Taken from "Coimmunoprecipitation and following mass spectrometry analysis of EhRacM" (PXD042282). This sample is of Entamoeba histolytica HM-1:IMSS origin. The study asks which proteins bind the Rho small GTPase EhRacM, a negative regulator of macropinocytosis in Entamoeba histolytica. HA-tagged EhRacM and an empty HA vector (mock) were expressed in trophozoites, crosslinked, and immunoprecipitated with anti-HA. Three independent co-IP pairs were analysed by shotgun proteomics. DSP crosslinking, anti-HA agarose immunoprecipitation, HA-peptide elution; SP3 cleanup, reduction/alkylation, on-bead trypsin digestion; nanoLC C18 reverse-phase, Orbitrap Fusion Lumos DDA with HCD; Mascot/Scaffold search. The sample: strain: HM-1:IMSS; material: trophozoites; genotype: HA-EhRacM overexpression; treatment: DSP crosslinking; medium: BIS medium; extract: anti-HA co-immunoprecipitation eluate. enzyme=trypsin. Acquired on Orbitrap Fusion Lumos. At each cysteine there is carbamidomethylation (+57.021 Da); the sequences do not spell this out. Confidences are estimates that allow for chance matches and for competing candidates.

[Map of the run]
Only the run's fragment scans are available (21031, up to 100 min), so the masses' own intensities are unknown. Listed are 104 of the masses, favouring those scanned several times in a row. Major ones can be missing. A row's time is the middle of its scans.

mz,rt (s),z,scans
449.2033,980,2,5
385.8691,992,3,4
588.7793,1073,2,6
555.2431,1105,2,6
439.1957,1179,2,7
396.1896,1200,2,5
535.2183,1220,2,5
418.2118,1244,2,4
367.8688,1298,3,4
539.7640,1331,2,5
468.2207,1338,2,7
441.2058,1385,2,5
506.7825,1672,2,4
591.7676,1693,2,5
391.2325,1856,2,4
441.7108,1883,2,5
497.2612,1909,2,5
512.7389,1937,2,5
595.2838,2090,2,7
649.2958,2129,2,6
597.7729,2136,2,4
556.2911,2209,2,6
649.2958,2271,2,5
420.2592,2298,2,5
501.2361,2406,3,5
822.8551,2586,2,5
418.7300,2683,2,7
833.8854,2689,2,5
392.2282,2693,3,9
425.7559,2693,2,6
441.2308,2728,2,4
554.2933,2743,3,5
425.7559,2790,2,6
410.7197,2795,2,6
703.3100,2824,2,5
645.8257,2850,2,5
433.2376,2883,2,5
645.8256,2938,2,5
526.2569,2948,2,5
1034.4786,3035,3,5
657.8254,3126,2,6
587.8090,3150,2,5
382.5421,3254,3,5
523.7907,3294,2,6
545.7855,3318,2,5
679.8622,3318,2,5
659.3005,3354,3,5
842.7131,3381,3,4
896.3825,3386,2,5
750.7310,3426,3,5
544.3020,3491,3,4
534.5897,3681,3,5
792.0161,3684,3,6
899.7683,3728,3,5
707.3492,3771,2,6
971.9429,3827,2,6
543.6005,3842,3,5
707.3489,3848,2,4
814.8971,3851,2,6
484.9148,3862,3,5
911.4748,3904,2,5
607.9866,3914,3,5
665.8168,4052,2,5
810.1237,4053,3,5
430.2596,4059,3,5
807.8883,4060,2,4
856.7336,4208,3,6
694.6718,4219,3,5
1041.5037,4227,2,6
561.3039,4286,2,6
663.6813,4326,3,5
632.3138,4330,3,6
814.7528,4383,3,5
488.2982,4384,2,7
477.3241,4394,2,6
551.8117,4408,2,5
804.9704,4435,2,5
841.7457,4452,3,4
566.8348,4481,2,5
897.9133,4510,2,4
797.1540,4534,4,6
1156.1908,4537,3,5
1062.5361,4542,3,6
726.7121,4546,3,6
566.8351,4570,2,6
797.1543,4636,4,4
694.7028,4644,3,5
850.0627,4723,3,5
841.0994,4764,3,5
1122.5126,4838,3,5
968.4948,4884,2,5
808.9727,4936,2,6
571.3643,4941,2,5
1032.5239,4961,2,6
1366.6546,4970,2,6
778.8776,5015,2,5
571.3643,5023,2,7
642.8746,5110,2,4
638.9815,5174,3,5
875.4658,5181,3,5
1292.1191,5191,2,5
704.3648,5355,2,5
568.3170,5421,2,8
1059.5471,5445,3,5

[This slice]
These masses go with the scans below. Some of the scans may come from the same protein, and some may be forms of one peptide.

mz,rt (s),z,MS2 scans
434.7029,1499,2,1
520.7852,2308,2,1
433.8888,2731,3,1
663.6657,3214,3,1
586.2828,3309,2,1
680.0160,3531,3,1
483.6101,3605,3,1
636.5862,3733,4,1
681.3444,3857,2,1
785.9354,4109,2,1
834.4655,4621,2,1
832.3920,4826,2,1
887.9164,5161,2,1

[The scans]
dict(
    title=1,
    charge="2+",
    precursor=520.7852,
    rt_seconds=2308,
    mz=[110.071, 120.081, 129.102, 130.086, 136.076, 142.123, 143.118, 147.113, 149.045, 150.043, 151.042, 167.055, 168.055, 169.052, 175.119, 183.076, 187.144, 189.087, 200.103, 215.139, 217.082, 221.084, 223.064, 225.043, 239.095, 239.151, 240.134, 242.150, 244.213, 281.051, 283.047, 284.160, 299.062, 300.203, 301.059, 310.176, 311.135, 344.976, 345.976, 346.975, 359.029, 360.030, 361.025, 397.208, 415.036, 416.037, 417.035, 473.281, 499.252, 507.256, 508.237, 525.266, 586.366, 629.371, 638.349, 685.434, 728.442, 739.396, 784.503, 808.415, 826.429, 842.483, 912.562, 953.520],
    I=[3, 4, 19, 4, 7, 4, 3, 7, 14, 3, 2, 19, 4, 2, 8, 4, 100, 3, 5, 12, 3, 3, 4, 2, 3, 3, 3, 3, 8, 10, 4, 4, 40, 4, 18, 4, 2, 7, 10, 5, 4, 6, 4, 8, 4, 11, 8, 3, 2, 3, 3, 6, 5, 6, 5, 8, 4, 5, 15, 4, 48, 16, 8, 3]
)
Best match: TISTIQSYK (prob. 99%)
Source protein: UDP-galactose transporter-related protein 1, putative (EHI_041050, B1N4Q4)
Peak annotations: 129.102 (y1-H2O), 130.086 (y1-NH3), 136.076 (Imm-Y), 147.113 (y1), 187.144 (a2), 215.139 (b2), 284.160 (b3-H2O), 310.176 (y2), 397.208 (y3), 507.256 (y4-H2O), 508.237 (y4-NH3), 525.266 (y4), 638.349 (y5), 739.396 (y6), 808.415 (y7-H2O), 826.429 (y7)

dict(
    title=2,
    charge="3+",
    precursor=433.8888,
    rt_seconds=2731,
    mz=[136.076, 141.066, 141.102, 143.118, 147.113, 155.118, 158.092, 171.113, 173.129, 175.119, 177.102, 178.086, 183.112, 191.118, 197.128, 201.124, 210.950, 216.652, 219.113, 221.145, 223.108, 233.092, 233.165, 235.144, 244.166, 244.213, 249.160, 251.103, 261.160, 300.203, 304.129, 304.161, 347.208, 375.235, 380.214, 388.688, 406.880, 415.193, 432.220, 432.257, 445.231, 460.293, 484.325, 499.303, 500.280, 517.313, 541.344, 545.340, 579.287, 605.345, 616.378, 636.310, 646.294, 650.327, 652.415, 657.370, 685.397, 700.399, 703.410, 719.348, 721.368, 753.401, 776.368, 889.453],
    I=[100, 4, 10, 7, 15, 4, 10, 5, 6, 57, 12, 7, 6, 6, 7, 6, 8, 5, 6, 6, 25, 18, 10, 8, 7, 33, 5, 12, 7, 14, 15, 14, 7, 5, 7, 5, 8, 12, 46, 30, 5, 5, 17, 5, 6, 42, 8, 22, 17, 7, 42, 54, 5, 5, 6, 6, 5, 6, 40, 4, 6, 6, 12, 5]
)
Best match: KAFLGM[Oxidation]GFQER (prob. 99%)
Source protein: NECAP PHear domain-containing protein (EHI_007350, C4M7C6)
Peak annotations: 158.092 (y1-NH3), 175.119 (y1), 183.112 (b2-NH3), 304.161 (y2), 347.208 (b3), 415.193 (y3-NH3), 432.220 (y3), 460.293 (b4), 499.303 (b5-H2O), 517.313 (b5), 579.287 (y4), 636.310 (y5), 650.327 (prec²⁺), 657.370 (b7-CH4SO), 719.348 (y6-CH4SO), 721.368 (b7), 776.368 (y7-CH4SO), 889.453 (y8-CH4SO)

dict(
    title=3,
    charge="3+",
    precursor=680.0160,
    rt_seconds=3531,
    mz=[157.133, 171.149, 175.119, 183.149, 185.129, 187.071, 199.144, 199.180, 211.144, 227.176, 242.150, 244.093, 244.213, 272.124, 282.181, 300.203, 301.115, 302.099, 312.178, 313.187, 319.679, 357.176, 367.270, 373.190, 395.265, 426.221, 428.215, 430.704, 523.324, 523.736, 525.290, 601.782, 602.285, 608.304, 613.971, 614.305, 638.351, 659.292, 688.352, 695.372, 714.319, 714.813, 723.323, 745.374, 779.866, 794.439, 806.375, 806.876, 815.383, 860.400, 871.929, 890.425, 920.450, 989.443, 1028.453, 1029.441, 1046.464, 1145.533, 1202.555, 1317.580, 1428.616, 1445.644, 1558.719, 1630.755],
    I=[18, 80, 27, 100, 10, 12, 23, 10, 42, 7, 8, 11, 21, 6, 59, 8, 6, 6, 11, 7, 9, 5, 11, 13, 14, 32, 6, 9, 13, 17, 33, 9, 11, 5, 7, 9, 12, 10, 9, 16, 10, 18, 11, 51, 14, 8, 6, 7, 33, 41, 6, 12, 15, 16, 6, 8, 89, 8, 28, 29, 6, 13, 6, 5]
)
Best match: VVPIALQDGVGEDGYVNHR (prob. 99%)
Source protein: Proliferating-cell nucleolar antigen p120, putative (EHI_198880, C4LWT4)
Peak annotations: 157.133 (int. IA-CO), 171.149 (a2), 175.119 (y1), 183.149 (int. PI-CO), 185.129 (int. IA), 187.071 (int. GE), 199.144 (b2), 211.144 (int. PI), 242.150 (int. LQ), 244.093 (int. QD), 272.124 (int. DGV), 282.181 (int. PIA), 301.115 (int. QDG), 302.099 (int. GED), 312.178 (y2), 313.187 (int. ALQ), 357.176 (int. LQD), 373.190 (y6²⁺), 395.265 (int. PIAL), 426.221 (y3), 428.215 (int. ALQD), 430.704 (y7²⁺), 523.324 (int. PIALQ), 523.736 (y9²⁺), 525.290 (y4), 601.782 (y11²⁺), 602.285 (y11²⁺ isotope), 613.971 (y17³⁺), 614.305 (y17³⁺ isotope), 638.351 (int. PIALQD), 659.292 (y12²⁺), 688.352 (y5), 714.319 (y13-H2O²⁺), 714.813 (y13-NH3²⁺), 723.323 (y13²⁺), 745.374 (y6), 779.866 (y14²⁺), 806.375 (y15-H2O²⁺), 806.876 (y15-NH3²⁺), 815.383 (y15²⁺), 860.400 (y7), 871.929 (y16²⁺), 920.450 (y17²⁺), 989.443 (y8), 1028.453 (y9-H2O), 1029.441 (y9-NH3), 1046.464 (y9), 1145.533 (y10), 1202.555 (y11), 1317.580 (y12), 1428.616 (y13-NH3), 1445.644 (y13), 1558.719 (y14)

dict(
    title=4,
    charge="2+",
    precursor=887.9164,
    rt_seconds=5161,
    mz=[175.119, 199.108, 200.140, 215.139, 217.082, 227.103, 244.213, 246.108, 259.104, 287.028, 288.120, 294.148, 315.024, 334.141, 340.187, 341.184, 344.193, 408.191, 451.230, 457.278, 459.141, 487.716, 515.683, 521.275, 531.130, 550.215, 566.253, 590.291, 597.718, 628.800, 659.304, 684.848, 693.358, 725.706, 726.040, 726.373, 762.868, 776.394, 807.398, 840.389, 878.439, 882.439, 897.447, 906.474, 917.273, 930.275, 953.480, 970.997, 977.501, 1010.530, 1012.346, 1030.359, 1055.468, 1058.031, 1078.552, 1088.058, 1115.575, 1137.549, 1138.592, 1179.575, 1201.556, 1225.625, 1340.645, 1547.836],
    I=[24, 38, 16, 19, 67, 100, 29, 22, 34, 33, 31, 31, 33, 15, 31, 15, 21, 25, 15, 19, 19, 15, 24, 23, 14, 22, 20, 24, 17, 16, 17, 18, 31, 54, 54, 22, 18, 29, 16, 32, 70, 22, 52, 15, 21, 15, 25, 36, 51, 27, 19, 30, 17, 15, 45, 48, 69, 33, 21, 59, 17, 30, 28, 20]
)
Best match: SEAFDFTVALQDFER (prob. 99%)
Source protein: NECAP PHear domain-containing protein (EHI_007350, C4M7C6)
Peak annotations: 175.119 (y1), 217.082 (b2), 288.120 (b3), 334.141 (int. AFD), 451.230 (y3), 550.215 (b5), 566.253 (y4), 807.398 (y6), 878.439 (y7), 977.501 (y8), 1078.552 (y9), 1225.625 (y10), 1340.645 (y11)

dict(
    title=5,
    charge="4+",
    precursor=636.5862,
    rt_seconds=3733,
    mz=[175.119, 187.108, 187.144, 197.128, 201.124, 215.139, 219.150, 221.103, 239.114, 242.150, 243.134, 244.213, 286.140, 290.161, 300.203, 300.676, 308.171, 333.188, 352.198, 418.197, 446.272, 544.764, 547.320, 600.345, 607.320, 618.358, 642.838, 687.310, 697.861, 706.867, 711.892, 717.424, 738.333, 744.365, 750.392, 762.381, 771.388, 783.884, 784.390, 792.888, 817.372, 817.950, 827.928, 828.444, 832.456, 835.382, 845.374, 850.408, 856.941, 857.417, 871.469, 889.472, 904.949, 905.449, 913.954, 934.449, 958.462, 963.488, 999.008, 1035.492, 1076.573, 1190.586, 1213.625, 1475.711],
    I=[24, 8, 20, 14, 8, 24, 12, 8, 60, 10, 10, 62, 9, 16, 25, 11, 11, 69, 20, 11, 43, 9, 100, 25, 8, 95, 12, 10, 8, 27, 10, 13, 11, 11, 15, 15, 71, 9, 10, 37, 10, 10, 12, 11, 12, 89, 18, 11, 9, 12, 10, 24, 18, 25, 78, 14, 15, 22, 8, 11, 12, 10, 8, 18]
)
Best match: HTLPSGQEIIHAQEIGDVATIGTR (prob. 99%)
Source protein: Proliferating-cell nucleolar antigen p120, putative (EHI_198880, C4LWT4)
Peak annotations: 175.119 (y1), 187.144 (int. TL-CO), 197.128 (int. TL-H2O), 215.139 (int. TL), 221.103 (b2-H2O), 239.114 (b2), 243.134 (int. EI), 286.140 (int. IGD), 300.676 (y6-H2O²⁺), 333.188 (y3), 352.198 (b3), 446.272 (y4), 547.320 (y5), 600.345 (y6-H2O), 607.320 (b11²⁺), 618.358 (y6), 642.838 (b12²⁺), 697.861 (b13-H2O²⁺), 706.867 (b13²⁺), 717.424 (y7), 762.381 (b14-H2O²⁺), 771.388 (b14²⁺), 827.928 (b15²⁺), 832.456 (y8), 850.408 (b8), 871.469 (y9-H2O), 889.472 (y9), 904.949 (b17-H2O²⁺), 905.449 (b17-NH3²⁺), 913.954 (b17²⁺), 963.488 (b9), 999.008 (b19²⁺), 1076.573 (b10), 1213.625 (b11)

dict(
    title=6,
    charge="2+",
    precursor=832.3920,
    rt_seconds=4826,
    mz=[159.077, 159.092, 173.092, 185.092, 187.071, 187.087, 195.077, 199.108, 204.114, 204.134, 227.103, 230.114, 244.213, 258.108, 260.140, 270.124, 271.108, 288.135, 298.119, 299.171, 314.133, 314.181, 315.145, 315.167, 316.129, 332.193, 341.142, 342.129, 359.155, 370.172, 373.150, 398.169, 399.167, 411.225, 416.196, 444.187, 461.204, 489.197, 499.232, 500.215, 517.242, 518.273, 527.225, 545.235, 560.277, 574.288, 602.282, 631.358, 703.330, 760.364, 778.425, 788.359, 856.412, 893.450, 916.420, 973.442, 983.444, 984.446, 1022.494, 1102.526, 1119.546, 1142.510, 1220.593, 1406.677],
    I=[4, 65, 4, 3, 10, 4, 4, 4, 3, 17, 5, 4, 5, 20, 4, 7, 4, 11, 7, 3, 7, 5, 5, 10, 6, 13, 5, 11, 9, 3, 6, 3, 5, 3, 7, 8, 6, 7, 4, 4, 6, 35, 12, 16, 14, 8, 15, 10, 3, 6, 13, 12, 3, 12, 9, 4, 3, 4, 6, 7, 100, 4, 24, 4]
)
Best match: AGEWTPEDFLWQGK (prob. 99%)
Source protein: NECAP PHear domain-containing protein (EHI_007350, C4M7C6)
Peak annotations: 159.077 (int. GE-CO), 159.092 (Imm-W), 187.071 (int. GE), 199.108 (int. TP), 204.134 (y2), 227.103 (int. PE), 230.114 (a3), 258.108 (b3), 260.140 (int. WT-CO), 270.124 (int. WT-H2O), 288.135 (int. WT), 298.119 (int. EW-H2O), 314.181 (y3-H2O), 315.145 (int. WQ), 315.167 (y3-NH3), 316.129 (int. EW), 332.193 (y3), 342.129 (int. PED), 373.150 (int. GEW), 416.196 (a4), 444.187 (b4), 489.197 (int. PEDF), 517.242 (a5), 518.273 (y4), 527.225 (b5-H2O), 545.235 (b5), 560.277 (y9²⁺), 602.282 (y10-NH3²⁺), 631.358 (y5), 778.425 (y6), 788.359 (y13-NH3²⁺), 893.450 (y7), 1022.494 (y8), 1102.526 (y9-NH3), 1119.546 (y9), 1220.593 (y10), 1406.677 (y11)

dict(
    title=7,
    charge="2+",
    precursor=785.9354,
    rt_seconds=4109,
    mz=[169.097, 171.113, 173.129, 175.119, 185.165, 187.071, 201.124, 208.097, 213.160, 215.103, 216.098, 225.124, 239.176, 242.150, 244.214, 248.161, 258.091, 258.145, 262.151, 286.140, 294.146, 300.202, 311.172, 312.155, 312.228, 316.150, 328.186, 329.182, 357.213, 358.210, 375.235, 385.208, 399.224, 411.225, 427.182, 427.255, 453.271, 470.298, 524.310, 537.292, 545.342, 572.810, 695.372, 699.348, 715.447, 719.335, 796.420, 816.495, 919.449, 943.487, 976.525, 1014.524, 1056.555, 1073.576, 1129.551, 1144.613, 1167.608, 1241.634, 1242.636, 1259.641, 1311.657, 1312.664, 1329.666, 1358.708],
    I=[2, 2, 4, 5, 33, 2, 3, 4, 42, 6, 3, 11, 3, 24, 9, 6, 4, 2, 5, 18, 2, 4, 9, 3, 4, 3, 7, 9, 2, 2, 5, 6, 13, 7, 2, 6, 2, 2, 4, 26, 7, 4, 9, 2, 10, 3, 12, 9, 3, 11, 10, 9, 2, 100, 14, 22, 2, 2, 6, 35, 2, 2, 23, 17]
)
Best match: VLVDAPCTGLGIISR (prob. 99%)
Source protein: Proliferating-cell nucleolar antigen p120, putative (EHI_198880, C4LWT4)
Peak annotations: 169.097 (int. AP), 171.113 (int. GL), 173.129 (int. IS-CO), 175.119 (y1), 185.165 (a2), 187.071 (int. DA), 201.124 (int. IS), 213.160 (b2), 215.103 (int. VD), 258.091 (int. PC), 262.151 (y2), 286.140 (int. VDA), 312.228 (b3), 328.186 (int. LVD), 358.210 (y3-NH3), 375.235 (y3), 399.224 (int. LVDA), 427.255 (b4), 537.292 (y10²⁺), 545.342 (y5), 572.810 (y11²⁺), 715.447 (y7), 816.495 (y8), 976.525 (y9), 1056.555 (y10-NH3), 1073.576 (y10), 1144.613 (y11), 1241.634 (y12-H2O), 1259.641 (y12), 1358.708 (y13)
Another precursor seems to contribute: LQSLDAFTGNLYTK, charge 2, m/z 785.91; its peaks: 242.150 (b2), 248.161 (y2), 329.182 (b3), 411.225 (y3), 524.310 (y4), 695.372 (y6), 796.420 (y7), 943.487 (y8), 1014.524 (y9), 1129.551 (y10), 1242.636 (y11), 1329.666 (y12)

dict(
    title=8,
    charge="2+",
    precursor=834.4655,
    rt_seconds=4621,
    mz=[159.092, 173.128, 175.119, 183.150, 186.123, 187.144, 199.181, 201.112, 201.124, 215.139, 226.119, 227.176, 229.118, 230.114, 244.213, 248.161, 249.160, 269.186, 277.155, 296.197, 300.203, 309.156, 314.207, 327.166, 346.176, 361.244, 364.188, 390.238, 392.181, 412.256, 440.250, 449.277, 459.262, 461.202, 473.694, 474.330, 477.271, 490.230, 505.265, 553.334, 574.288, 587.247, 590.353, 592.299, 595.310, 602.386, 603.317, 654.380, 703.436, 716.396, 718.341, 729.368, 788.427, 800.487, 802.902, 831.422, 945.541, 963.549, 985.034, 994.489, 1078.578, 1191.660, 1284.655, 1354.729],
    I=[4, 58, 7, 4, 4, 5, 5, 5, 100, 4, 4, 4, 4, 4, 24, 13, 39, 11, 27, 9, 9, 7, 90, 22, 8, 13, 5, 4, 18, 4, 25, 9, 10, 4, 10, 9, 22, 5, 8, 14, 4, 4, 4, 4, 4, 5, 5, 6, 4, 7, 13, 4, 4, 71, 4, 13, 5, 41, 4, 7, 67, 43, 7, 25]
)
Best match: SLLYIDYPTQIITK (prob. 99%)
Source protein: UDP-galactose transporter-related protein 1, putative (EHI_041050, B1N4Q4)
Peak annotations: 173.128 (a2), 187.144 (int. IT-CO), 199.181 (int. LL-CO), 201.124 (b2), 215.139 (int. IT), 227.176 (int. LL), 229.118 (int. ID), 230.114 (int. TQ), 248.161 (y2), 249.160 (int. LY-CO), 277.155 (int. LY), 296.197 (b3-H2O), 309.156 (int. PTQ-H2O), 314.207 (b3), 327.166 (int. PTQ), 361.244 (y3), 390.238 (int. LLY), 392.181 (int. YID), 440.250 (int. PTQI), 449.277 (a4), 459.262 (b4-H2O), 474.330 (y4), 477.271 (b4), 490.230 (int. YPTQ), 505.265 (int. LYID), 553.334 (int. PTQII), 590.353 (b5), 602.386 (y5), 654.380 (int. PTQIIT), 703.436 (y6), 800.487 (y7), 945.541 (y8-H2O), 963.549 (y8), 1078.578 (y9), 1191.660 (y10), 1354.729 (y11)

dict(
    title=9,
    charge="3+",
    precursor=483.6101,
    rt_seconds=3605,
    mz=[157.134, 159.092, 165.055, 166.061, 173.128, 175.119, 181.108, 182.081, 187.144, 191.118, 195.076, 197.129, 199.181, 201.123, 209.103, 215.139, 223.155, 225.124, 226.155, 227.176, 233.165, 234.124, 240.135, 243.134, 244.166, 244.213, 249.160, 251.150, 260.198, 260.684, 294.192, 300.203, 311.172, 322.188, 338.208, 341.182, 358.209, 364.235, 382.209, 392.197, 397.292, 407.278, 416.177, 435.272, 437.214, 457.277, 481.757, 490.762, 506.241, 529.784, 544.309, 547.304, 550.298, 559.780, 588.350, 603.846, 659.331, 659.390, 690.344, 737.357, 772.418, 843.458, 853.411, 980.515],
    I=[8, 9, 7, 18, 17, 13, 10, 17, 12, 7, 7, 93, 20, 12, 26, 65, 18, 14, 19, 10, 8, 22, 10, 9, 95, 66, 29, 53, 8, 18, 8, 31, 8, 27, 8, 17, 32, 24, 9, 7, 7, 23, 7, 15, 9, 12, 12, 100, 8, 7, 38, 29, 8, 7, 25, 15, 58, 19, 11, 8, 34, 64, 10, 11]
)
Best match: ELILHAIDSVNPK (prob. 99%)
Source protein: Proliferating-cell nucleolar antigen p120, putative (EHI_198880, C4LWT4)
Peak annotations: 181.108 (int. HA-CO), 199.181 (int. LI-CO), 209.103 (int. HA), 215.139 (a2), 223.155 (int. LH-CO), 225.124 (b2-H2O), 226.155 (y2-H2O), 227.176 (int. LI), 243.134 (b2), 244.166 (y2), 251.150 (int. LH), 311.172 (int. VNP), 322.188 (int. LHA), 338.208 (b3-H2O), 341.182 (y3-NH3), 358.209 (y3), 364.235 (int. ILH), 416.177 (int. DSVN), 435.272 (int. ILHA), 437.214 (int. HAID), 457.277 (y4), 481.757 (y9-H2O²⁺), 490.762 (y9²⁺), 544.309 (y5), 547.304 (y10²⁺), 588.350 (b5-H2O), 603.846 (y11²⁺), 659.331 (y6), 659.390 (b6-H2O), 772.418 (y7), 843.458 (y8), 980.515 (y9)

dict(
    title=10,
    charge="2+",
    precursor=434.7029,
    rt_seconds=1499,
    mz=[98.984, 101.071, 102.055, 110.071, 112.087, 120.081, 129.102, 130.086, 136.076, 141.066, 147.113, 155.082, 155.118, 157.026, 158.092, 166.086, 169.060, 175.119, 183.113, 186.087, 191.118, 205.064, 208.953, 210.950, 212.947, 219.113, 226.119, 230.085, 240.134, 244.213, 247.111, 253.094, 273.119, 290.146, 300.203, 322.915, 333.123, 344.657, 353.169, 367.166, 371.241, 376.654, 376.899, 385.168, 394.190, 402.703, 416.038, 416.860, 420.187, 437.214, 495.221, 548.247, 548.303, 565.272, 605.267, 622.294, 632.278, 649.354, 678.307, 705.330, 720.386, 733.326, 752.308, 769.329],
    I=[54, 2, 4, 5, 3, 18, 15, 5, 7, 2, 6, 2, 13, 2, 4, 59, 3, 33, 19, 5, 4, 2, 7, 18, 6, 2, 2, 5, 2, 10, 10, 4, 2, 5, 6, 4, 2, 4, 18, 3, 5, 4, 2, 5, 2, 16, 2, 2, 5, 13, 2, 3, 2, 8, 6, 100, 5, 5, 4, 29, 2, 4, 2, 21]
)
Best match: VM[Oxidation]GQFDR (prob. 99%)
Source protein: Proliferating-cell nucleolar antigen p120, putative (EHI_198880, C4LWT4)
Peak annotations: 101.071 (Imm-Q), 112.087 (Imm-R-NH3), 120.081 (Imm-F), 158.092 (y1-NH3), 175.119 (y1), 183.113 (b2-CH4SO), 219.113 (a2), 240.134 (b3-CH4SO), 247.111 (b2), 273.119 (y2-NH3), 290.146 (y2), 333.123 (int. M[Oxidation]GQ), 353.169 (y6-CH4SO²⁺), 376.654 (y6-NH3²⁺), 385.168 (y6²⁺), 402.703 (prec-CH4SO²⁺), 420.187 (y3-NH3), 437.214 (y3), 548.247 (y4-NH3), 565.272 (y4), 605.267 (y5-NH3), 622.294 (y5), 705.330 (y6-CH4SO), 752.308 (y6-NH3), 769.329 (y6)

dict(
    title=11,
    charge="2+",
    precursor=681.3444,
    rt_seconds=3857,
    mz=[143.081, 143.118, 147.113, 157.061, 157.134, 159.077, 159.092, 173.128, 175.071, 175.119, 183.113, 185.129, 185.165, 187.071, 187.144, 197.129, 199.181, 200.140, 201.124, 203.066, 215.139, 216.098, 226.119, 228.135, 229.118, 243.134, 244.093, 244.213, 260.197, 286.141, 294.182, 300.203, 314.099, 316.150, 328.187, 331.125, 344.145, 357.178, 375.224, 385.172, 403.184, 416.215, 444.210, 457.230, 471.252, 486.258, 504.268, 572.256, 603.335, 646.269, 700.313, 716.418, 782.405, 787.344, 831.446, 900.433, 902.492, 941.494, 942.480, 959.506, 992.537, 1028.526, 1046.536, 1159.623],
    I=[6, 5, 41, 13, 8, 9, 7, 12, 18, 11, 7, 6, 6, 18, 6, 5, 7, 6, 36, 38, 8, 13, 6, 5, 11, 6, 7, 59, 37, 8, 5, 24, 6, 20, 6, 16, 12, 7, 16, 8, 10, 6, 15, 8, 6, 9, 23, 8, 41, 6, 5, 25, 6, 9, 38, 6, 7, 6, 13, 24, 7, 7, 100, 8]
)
Best match: SDISQDIVEDIK (prob. 99%)
Source protein: Proliferating-cell nucleolar antigen p120, putative (EHI_198880, C4LWT4)
Peak annotations: 147.113 (y1), 173.128 (int. IS-CO), 175.071 (a2), 183.113 (int. IS-H2O), 201.124 (int. IS), 203.066 (b2), 216.098 (int. SQ), 229.118 (int. DI), 244.093 (int. QD), 260.197 (y2), 316.150 (b3), 328.187 (int. DIV), 331.125 (int. SQD), 344.145 (int. VED), 357.178 (int. QDI), 375.224 (y3), 385.172 (b4-H2O), 403.184 (b4), 444.210 (int. DISQ), 457.230 (int. DIVE), 471.252 (y8-H2O²⁺), 486.258 (y4-H2O), 504.268 (y4), 603.335 (y5), 646.269 (b6), 716.418 (y6), 831.446 (y7), 941.494 (y8-H2O), 942.480 (y8-NH3), 959.506 (y8), 1028.526 (y9-H2O), 1046.536 (y9), 1159.623 (y10)

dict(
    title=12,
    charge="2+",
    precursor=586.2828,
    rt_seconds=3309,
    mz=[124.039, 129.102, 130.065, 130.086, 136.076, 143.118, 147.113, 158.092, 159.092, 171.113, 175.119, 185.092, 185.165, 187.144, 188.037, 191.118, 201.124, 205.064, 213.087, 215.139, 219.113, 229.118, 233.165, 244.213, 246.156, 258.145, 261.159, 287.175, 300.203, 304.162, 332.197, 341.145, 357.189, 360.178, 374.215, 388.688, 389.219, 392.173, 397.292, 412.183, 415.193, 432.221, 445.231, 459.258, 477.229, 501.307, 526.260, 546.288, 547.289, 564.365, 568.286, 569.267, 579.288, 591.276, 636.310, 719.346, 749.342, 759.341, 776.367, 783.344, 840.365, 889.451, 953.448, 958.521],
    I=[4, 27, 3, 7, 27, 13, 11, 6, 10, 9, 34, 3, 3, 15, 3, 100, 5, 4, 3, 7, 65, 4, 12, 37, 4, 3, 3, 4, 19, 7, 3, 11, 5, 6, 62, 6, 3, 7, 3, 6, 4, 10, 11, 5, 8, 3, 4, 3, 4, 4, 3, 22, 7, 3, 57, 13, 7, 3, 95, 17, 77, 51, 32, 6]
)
Against scan 2, the neutral mass is about 128.09 Da lighter. The peaks in common include that scan's y1, y2, y3, y4 and y5. Shifted by that mass: that scan's b3 to 219.113 (b2 here), b4 to 332.197 (b3 here), b5 to 389.219 (b4 here).
Best match: AFLGM[Oxidation]GFQER (prob. 99%)
Source protein: NECAP PHear domain-containing protein (EHI_007350, C4M7C6)
Peak annotations: 143.118 (int. LG-CO), 158.092 (y1-NH3), 171.113 (int. LG), 175.119 (y1), 191.118 (a2), 205.064 (int. GM[Oxidation]), 219.113 (b2), 233.165 (int. FL-CO), 261.159 (int. FL), 304.162 (y2), 332.197 (b3), 360.178 (y6-CH4SO²⁺), 389.219 (b4), 392.173 (y6²⁺), 415.193 (y3-NH3), 432.221 (y3), 445.231 (y8-CH4SO²⁺), 477.229 (y8²⁺), 579.288 (y4), 636.310 (y5), 719.346 (y6-CH4SO), 776.367 (y7-CH4SO), 783.344 (y6), 840.365 (y7), 889.451 (y8-CH4SO), 953.448 (y8)

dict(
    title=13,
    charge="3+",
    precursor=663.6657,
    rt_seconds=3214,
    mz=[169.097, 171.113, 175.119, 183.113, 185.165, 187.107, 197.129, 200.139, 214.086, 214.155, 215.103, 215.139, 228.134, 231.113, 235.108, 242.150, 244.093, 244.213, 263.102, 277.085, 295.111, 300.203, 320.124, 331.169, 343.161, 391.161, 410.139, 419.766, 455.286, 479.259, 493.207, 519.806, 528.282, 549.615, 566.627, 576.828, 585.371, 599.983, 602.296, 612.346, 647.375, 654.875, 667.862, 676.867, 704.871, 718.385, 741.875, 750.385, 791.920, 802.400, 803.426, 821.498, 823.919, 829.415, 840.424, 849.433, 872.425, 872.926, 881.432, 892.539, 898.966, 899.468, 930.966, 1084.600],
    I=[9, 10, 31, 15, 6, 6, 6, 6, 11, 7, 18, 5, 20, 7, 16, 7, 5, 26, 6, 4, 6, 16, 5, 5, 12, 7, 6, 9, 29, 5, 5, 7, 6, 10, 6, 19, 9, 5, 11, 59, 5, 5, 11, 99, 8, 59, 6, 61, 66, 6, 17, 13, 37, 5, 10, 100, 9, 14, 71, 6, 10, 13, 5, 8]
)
Best match: GAVDFM[Oxidation]EANEAPRPVTIR (prob. 99%)
Source protein: Proliferating-cell nucleolar antigen p120, putative (EHI_198880, C4LWT4)
Peak annotations: 169.097 (int. AP), 171.113 (int. AV), 175.119 (y1), 187.107 (int. VD-CO), 197.129 (int. PV), 200.139 (a3), 215.103 (int. VD), 215.139 (int. TI), 228.134 (b3), 235.108 (int. DF-CO), 244.093 (int. NE), 263.102 (int. DF), 277.085 (int. M[Oxidation]E), 295.111 (int. FM[Oxidation]), 343.161 (b4), 410.139 (int. DFM[Oxidation]), 419.766 (y7²⁺), 455.286 (y8²⁺), 519.806 (y9²⁺), 576.828 (y10²⁺), 585.371 (y5), 612.346 (y11²⁺), 667.862 (y12-H2O²⁺), 676.867 (y12²⁺), 718.385 (y13-CH4SO²⁺), 741.875 (y13-NH3²⁺), 750.385 (y13²⁺), 791.920 (y14-CH4SO²⁺), 821.498 (y7-NH3), 823.919 (y14²⁺), 849.433 (y15-CH4SO²⁺), 872.425 (y15-H2O²⁺), 872.926 (y15-NH3²⁺), 881.432 (y15²⁺), 892.539 (y8-NH3), 898.966 (y16-CH4SO²⁺), 899.468 (y16-CH4SO²⁺ isotope), 930.966 (y16²⁺)

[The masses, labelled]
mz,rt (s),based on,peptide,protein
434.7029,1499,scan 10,VM[Oxidation]GQFDR,"Proliferating-cell nucleolar antigen p120, putative (C4LWT4)"
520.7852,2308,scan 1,TISTIQSYK,"UDP-galactose transporter-related protein 1, putative (B1N4Q4)"
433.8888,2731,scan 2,KAFLGM[Oxidation]GFQER,NECAP PHear domain-containing protein (C4M7C6)
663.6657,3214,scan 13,GAVDFM[Oxidation]EANEAPRPVTIR,"Proliferating-cell nucleolar antigen p120, putative (C4LWT4)"
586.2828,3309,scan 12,AFLGM[Oxidation]GFQER,NECAP PHear domain-containing protein (C4M7C6)
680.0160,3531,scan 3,VVPIALQDGVGEDGYVNHR,"Proliferating-cell nucleolar antigen p120, putative (C4LWT4)"
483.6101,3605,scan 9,ELILHAIDSVNPK,"Proliferating-cell nucleolar antigen p120, putative (C4LWT4)"
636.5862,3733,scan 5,HTLPSGQEIIHAQEIGDVATIGTR,"Proliferating-cell nucleolar antigen p120, putative (C4LWT4)"
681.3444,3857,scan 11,SDISQDIVEDIK,"Proliferating-cell nucleolar antigen p120, putative (C4LWT4)"
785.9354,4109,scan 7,VLVDAPCTGLGIISR,"Proliferating-cell nucleolar antigen p120, putative (C4LWT4)"
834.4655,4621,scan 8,SLLYIDYPTQIITK,"UDP-galactose transporter-related protein 1, putative (B1N4Q4)"
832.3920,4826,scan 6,AGEWTPEDFLWQGK,NECAP PHear domain-containing protein (C4M7C6)
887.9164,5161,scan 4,SEAFDFTVALQDFER,NECAP PHear domain-containing protein (C4M7C6)

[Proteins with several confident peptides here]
- Scans 1 and 8: 2 peptides of UDP-galactose transporter-related protein 1, putative (EHI_041050, B1N4Q4). These scans cover residues 2-10 and 104-117 of its 335 residues.
- Scans 2, 4, 6 and 12: 4 peptides of NECAP PHear domain-containing protein (EHI_007350, C4M7C6). These scans cover residues 32-45 and 100-125 of its 218 residues.
- Scans 3, 5, 7, 9, 10, 11 and 13: 7 peptides of Proliferating-cell nucleolar antigen p120, putative (EHI_198880, C4LWT4). These scans cover residues 13-24, 123-146, 200-217, 353-374, 396-408 and 442-460 of its 495 residues.